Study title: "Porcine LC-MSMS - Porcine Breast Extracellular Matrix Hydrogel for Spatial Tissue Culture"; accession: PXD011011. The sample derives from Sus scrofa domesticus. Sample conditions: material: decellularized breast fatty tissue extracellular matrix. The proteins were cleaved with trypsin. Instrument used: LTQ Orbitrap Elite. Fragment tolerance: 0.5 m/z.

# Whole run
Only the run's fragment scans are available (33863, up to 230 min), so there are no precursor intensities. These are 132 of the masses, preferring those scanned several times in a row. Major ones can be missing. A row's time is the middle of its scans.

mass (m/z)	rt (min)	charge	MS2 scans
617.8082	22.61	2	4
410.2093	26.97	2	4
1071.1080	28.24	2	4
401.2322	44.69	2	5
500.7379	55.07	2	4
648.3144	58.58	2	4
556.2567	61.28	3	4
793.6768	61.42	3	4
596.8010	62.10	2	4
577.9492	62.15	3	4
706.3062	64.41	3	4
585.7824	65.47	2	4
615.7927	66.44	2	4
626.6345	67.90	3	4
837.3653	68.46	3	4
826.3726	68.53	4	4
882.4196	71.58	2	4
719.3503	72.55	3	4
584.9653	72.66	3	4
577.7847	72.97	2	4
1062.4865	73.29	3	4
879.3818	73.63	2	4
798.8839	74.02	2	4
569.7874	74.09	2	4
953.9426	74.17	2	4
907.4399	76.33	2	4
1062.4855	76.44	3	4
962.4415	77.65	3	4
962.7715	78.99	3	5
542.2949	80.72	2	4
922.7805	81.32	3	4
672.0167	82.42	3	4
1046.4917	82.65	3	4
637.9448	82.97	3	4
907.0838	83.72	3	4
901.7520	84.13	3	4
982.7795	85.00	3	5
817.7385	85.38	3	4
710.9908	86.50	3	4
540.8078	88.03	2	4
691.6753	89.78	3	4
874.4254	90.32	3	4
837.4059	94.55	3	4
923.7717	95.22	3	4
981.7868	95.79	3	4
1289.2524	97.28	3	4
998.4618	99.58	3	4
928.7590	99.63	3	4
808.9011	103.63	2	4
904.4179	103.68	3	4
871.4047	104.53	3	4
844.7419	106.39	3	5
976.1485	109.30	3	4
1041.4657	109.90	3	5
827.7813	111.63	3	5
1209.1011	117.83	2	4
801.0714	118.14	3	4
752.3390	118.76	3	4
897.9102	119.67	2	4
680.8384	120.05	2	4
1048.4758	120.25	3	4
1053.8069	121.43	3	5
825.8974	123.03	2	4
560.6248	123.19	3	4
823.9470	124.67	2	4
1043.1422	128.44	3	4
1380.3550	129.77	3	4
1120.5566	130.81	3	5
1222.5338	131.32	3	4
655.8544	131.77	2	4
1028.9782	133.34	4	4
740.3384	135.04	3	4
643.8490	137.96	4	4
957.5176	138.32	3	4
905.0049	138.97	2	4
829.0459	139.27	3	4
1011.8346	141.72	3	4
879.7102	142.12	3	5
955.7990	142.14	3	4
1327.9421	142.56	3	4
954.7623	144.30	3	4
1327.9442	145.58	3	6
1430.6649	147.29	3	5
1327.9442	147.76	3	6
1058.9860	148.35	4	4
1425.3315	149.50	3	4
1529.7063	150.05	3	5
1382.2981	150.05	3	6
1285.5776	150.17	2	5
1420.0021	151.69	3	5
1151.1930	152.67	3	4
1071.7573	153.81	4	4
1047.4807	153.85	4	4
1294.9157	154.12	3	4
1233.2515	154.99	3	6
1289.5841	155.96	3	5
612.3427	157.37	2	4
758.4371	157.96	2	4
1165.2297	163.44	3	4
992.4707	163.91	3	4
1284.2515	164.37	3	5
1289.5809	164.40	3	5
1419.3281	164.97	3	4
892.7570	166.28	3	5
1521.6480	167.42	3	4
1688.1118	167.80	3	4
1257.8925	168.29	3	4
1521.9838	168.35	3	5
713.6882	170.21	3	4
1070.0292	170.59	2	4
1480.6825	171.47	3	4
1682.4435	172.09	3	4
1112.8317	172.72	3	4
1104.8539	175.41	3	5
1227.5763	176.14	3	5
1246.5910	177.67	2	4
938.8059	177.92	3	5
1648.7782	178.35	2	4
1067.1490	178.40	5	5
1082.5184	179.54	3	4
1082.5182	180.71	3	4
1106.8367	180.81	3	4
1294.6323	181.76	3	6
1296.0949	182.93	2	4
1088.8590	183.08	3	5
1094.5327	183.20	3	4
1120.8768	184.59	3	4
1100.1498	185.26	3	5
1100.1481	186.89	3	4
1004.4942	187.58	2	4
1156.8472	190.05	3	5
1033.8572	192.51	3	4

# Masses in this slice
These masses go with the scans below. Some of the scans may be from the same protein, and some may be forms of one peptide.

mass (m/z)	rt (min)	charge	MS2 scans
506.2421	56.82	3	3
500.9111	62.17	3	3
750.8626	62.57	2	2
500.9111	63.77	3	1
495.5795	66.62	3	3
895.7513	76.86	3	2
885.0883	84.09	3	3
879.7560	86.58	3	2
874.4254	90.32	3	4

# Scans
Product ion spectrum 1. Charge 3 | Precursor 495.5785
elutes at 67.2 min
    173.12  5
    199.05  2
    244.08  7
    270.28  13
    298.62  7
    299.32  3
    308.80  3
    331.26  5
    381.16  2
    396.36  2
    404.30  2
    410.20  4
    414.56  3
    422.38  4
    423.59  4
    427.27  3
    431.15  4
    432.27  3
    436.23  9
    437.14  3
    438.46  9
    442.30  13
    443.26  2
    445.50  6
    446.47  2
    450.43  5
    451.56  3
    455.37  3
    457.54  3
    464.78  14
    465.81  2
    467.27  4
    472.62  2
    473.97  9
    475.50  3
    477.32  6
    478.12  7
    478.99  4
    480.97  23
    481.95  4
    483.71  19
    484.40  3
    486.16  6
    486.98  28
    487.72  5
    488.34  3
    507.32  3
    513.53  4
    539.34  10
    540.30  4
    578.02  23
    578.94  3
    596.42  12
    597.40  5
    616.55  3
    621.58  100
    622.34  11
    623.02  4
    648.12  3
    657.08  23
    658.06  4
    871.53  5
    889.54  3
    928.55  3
Proposed peptides:
  DGASGHPGPIGPP(ox)GPR [70%]
  DGASGHPGPIGPPGP(ox)R [5%]
Source protein: Collagen type III alpha 1 chain (COL3A1, A0A8D2BLC3), if the peptide is right
Assigned peaks under the best match:
b2 173.12
b3 244.08
y5^2+ 270.28
b10-H2O^2+ 436.23
y14^3+ 438.46
y4 442.30
y4 isotope 443.26
b11-H2O^2+ 464.78
b11^2+ 473.97
y10^2+ 480.97
y5 539.34
y5 isotope 540.30
y12^2+ 578.02
y6 596.42
y6 isotope 597.40
y13^2+ 621.58
y14^2+ 657.08
b10 889.54

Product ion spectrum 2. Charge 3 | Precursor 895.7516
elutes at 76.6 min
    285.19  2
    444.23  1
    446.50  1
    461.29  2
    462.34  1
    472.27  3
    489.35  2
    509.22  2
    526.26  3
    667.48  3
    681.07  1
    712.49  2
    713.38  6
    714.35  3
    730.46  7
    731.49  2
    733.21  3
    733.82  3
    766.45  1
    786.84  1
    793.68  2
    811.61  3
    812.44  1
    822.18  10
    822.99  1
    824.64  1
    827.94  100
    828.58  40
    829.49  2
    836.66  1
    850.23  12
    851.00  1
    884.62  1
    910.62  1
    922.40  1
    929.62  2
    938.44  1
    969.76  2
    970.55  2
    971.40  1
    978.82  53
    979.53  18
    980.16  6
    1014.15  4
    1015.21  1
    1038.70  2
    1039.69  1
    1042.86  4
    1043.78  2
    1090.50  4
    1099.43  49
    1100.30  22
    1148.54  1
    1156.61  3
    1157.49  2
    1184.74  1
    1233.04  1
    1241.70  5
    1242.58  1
Proposed peptides:
  GFP(ox)GNP(ox)GAP(ox)GSP(ox)GPAGHQGAVGSP(ox)GPAGPR [65%]
Source protein: Collagen type III alpha 1 chain (COL3A1, A0A8D2BLC3), if the peptide is right
Assigned peaks:
b5 489.35
y7 667.48
b8-H2O 712.49
b8-NH3 713.38
b8-NH3 isotope 714.35
b8 730.46
b8 isotope 731.49
y25^3+ 733.21
y9 811.61
y9 isotope 812.44
y28-H2O^3+ or y28-NH3^3+ 822.18
y28^3+ 827.94
y19^2+ 850.23
y22^2+ 978.82
y23^2+ 1014.15
y24^2+ 1042.86
y25^2+ 1099.43

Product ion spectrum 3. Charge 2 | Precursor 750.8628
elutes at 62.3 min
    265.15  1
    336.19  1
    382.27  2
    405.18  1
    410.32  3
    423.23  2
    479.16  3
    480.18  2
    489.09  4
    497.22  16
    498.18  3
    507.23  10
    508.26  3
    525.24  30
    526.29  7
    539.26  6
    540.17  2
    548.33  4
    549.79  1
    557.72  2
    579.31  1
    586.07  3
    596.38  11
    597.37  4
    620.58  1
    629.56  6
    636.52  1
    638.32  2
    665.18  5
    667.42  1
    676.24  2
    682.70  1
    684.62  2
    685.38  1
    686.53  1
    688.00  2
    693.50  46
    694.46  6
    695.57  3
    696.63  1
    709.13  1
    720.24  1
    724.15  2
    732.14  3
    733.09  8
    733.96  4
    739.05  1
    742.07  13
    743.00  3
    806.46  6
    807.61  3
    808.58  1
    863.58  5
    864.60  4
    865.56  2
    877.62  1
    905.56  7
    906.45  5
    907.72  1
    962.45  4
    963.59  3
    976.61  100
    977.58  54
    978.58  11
Proposed peptides:
  DGASGHP(ox)GPIGPP(ox)GPR [65%]
Source protein: Collagen type III alpha 1 chain (COL3A1, A0A8D2BLC3), if the peptide is right
Assigned peaks:
a6 497.22
b6-H2O 507.23
b6 525.24
b6 isotope 526.29
y5 539.26
y5 isotope 540.17
y6 596.38
y6 isotope 597.37
y13^2+ 629.56
y15^2+ 693.50
precursor-H2O^2+ 742.07
y8 806.46
y8 isotope 807.61
y9 863.58
b10 905.56
b10 isotope 906.45
b11 962.45
b11 isotope 963.59
y10 976.61
y10 isotope 977.58

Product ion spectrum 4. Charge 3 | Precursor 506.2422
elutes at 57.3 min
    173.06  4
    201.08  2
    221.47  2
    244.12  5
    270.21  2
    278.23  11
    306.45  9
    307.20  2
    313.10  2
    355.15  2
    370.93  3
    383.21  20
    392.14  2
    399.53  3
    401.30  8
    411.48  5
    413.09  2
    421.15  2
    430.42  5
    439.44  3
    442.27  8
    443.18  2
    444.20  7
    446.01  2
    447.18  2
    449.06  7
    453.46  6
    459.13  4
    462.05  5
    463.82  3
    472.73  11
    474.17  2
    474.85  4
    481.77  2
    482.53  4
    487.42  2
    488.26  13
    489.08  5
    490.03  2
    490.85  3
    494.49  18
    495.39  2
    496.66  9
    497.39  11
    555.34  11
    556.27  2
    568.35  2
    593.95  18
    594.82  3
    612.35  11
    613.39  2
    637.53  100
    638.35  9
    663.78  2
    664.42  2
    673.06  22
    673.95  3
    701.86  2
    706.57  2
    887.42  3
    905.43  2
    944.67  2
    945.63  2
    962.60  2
Proposed peptides:
  DGASGHP(ox)GPIGP(ox)P(ox)GPR [65%]
  DGASGHP(ox)GPIGP(ox)PGP(ox)R [5%]
Source protein: Collagen type III alpha 1 chain (COL3A1, A0A8D2BLC3), if the peptide is right
Assigned peaks under the best match:
b2 173.06
b3 244.12
y5^2+ 278.23
y4 442.27
y4 isotope 443.18
b10^2+ 453.46
b11-H2O^2+ 472.73
b11^2+ 481.77
y10^2+ 496.66
y5 555.34
y5 isotope 556.27
y12^2+ 593.95
y6 612.35
y6 isotope 613.39
y13^2+ 637.53
y14^2+ 673.06
b10-H2O 887.42
b10 905.43
b11 962.60

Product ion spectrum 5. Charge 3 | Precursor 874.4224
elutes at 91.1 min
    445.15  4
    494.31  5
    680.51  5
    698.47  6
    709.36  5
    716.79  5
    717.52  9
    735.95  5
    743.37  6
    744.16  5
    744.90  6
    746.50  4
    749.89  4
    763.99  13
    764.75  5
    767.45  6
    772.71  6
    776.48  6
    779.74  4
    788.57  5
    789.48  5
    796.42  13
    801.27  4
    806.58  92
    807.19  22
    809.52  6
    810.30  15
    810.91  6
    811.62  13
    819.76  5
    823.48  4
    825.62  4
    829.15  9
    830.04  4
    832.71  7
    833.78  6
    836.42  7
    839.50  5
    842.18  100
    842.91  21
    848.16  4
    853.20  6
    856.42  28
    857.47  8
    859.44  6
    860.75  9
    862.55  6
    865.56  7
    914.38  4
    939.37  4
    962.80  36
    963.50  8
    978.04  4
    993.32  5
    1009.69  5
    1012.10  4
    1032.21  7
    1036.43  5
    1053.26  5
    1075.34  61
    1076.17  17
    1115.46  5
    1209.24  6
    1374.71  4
Proposed peptides: unknown

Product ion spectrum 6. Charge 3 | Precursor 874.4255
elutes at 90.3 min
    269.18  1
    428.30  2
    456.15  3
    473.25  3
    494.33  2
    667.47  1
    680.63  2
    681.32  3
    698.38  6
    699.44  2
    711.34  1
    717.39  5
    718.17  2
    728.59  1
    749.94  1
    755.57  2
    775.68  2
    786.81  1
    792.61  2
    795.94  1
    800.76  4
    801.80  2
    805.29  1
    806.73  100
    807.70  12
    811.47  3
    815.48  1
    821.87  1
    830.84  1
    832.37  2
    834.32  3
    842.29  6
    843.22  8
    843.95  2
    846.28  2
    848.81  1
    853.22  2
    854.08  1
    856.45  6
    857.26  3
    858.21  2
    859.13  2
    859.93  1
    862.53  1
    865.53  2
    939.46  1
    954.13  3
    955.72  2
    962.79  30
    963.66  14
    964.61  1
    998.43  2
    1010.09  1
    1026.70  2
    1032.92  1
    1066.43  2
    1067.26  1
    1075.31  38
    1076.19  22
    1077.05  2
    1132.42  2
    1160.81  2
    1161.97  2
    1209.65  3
Proposed peptides:
  GFPGNPGAPGSPGPAGHQGAVGSP(ox)GPAGPR [35%]
Source protein: Collagen type III alpha 1 chain (COL3A1, A0A8D2BLC3), if the peptide is right
Assigned peaks:
b5 473.25
b8 698.38
b8 isotope 699.44
y28^3+ 806.73
y9 811.47
y19^2+ 842.29
b20^2+ 856.45
y22^2+ 962.79
y24^2+ 1026.70
y25^2+ 1075.31
y26^2+ 1132.42
y27^2+ 1160.81

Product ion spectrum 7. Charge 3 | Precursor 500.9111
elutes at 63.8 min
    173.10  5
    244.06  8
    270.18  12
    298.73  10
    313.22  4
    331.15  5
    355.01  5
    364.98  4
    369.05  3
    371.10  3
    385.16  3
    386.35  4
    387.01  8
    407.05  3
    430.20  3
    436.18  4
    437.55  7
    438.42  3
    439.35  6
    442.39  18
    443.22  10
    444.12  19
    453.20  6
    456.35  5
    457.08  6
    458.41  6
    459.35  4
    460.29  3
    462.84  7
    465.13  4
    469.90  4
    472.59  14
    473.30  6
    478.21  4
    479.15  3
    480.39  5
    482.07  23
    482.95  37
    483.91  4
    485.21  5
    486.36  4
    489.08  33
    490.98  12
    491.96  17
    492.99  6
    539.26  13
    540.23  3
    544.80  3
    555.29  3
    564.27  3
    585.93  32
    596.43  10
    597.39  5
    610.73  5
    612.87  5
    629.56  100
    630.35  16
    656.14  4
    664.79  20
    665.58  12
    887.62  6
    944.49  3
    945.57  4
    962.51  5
Proposed peptides:
  DGASGHP(ox)GPIGPP(ox)GPR [65%]
Source protein: Collagen type III alpha 1 chain (COL3A1, A0A8D2BLC3), if the peptide is right
Assigned peaks:
b2 173.10
b3 244.06
y5^2+ 270.18
y6^2+ 298.73
b4 331.15
y4 442.39
b10^2+ 453.20
b11^2+ 482.07
y10^2+ 489.08
y5 539.26
y5 isotope 540.23
y12^2+ 585.93
y6 596.43
y6 isotope 597.39
y13^2+ 629.56
y14^2+ 664.79
b11 962.51

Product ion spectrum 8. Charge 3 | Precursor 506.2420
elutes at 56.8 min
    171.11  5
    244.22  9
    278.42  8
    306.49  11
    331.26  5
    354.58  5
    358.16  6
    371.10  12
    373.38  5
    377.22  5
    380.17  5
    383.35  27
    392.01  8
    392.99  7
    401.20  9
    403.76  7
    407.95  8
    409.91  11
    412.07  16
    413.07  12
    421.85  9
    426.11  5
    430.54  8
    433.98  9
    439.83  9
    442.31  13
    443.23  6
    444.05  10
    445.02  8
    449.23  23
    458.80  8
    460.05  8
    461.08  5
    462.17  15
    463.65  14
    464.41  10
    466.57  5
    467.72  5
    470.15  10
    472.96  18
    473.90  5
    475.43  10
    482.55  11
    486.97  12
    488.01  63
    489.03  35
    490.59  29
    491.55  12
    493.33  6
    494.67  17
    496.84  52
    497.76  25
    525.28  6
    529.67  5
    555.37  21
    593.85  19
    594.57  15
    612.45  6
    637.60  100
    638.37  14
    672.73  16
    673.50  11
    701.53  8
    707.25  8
Proposed peptides:
  DGASGHP(ox)GPIGP(ox)P(ox)GPR [55%]
  DGASGHP(ox)GPIGPP(ox)GP(ox)R [10%]
  DGASGHP(ox)GPIGP(ox)PGP(ox)R [5%]
Source protein: Collagen type III alpha 1 chain (COL3A1, A0A8D2BLC3), if the peptide is right
Assigned peaks under the best match:
b3 244.22
y5^2+ 278.42
b4 331.26
y8^2+ 412.07
y4 442.31
y10^2+ 496.84
b6 525.28
y5 555.37
y12^2+ 593.85
y6 612.45
y13^2+ 637.60
y15^2+ 701.53

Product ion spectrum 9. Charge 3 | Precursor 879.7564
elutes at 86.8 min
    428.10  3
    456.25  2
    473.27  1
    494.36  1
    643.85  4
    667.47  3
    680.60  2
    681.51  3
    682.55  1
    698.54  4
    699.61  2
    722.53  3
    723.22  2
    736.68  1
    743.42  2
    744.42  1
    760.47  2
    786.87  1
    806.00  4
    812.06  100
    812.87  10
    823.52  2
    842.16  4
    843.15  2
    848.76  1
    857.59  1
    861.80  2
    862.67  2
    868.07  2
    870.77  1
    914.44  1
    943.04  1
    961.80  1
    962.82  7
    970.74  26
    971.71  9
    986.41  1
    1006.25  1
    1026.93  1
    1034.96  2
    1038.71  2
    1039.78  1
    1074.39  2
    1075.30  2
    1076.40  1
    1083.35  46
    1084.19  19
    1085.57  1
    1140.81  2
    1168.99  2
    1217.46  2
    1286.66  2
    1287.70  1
Proposed peptides:
  GFPGNPGAP(ox)GSPGPAGHQGAVGSP(ox)GPAGPR [25%]
  GFPGNPGAP(ox)GSP(ox)GPAGHQGAVGSPGPAGPR [5%]
Source protein: Collagen type III alpha 1 chain (COL3A1, A0A8D2BLC3), if the peptide is right
Assigned peaks under the best match:
y7 667.47
b8 698.54
b8 isotope 699.61
y25^3+ 722.53
y28^3+ 812.06
y19^2+ 842.16
y22^2+ 970.74
y12 1038.71
y12 isotope 1039.78
y25^2+ 1083.35
y27^2+ 1168.99

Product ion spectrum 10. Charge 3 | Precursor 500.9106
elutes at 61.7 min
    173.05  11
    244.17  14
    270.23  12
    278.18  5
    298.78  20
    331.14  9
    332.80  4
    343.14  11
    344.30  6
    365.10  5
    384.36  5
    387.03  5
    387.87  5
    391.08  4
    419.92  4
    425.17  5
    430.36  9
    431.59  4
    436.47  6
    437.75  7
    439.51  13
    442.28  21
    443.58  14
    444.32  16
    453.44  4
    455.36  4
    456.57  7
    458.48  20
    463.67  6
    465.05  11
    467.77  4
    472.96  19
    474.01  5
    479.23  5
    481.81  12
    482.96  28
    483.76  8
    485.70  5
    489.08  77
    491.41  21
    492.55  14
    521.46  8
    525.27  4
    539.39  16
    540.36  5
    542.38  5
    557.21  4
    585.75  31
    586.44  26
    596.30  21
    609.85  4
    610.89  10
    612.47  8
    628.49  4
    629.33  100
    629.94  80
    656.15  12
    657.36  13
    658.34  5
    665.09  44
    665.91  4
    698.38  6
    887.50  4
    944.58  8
Proposed peptides:
  DGASGHP(ox)GPIGPP(ox)GPR [65%]
Source protein: Collagen type III alpha 1 chain (COL3A1, A0A8D2BLC3), if the peptide is right
Assigned peaks:
b2 173.05
b3 244.17
y5^2+ 270.23
y6^2+ 298.78
b4 331.14
y4 442.28
b10-H2O^2+ 444.32
b10^2+ 453.44
b11-H2O^2+ 472.96
b11^2+ 481.81
y10^2+ 489.08
b12-H2O^2+ or y5-H2O 521.46
b6 525.27
y5 539.39
y5 isotope 540.36
y12^2+ 585.75
y6 596.30
y13^2+ 629.33
y14^2+ 665.09
b10-H2O 887.50

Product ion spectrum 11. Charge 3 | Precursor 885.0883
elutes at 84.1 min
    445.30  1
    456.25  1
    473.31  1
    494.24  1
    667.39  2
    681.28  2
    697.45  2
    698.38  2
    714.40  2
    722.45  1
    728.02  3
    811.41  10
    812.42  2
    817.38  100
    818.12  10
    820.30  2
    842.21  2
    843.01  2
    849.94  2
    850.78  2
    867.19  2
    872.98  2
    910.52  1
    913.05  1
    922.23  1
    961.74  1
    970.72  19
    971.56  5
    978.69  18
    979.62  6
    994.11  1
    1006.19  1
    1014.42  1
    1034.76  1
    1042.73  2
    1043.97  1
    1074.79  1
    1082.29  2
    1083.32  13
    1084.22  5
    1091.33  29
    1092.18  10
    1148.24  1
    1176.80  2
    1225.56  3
Proposed peptides:
  GFPGNP(ox)GAP(ox)GSPGPAGHQGAVGSP(ox)GPAGPR [15%]
  GFPGNP(ox)GAPGSP(ox)GPAGHQGAVGSP(ox)GPAGPR [10%]
Source protein: Collagen type III alpha 1 chain (COL3A1, A0A8D2BLC3), if the peptide is right
Assigned peaks under the best match:
y15^2+ 681.28
y25^3+ 728.02
y9 811.41
y9 isotope 812.42
y28^3+ 817.38
y22^2+ 970.72
y25^2+ 1091.33
y28^2+ 1225.56

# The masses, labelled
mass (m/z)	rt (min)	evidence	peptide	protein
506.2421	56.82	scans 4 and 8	DGASGHP(ox)GPIGP(ox)P(ox)GPR (uncertain)	COL3A1, if the peptide is right
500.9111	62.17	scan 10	DGASGHP(ox)GPIGPP(ox)GPR (uncertain)	COL3A1, if the peptide is right
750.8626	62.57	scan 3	DGASGHP(ox)GPIGPP(ox)GPR (uncertain)	COL3A1, if the peptide is right
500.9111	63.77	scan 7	DGASGHP(ox)GPIGPP(ox)GPR (uncertain)	COL3A1, if the peptide is right
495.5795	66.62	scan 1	DGASGHPGPIGPP(ox)GPR (uncertain)	COL3A1, if the peptide is right
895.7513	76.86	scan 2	GFP(ox)GNP(ox)GAP(ox)GSP(ox)GPAGHQGAVGSP(ox)GPAGPR (uncertain)	COL3A1, if the peptide is right
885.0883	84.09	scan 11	GFPGNP(ox)GAP(ox)GSPGPAGHQGAVGSP(ox)GPAGPR (only a guess)	COL3A1, if the peptide is right
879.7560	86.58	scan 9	GFPGNPGAP(ox)GSPGPAGHQGAVGSP(ox)GPAGPR (only a guess)	COL3A1, if the peptide is right
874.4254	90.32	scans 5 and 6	GFPGNPGAPGSPGPAGHQGAVGSP(ox)GPAGPR (only a guess)	COL3A1, if the peptide is right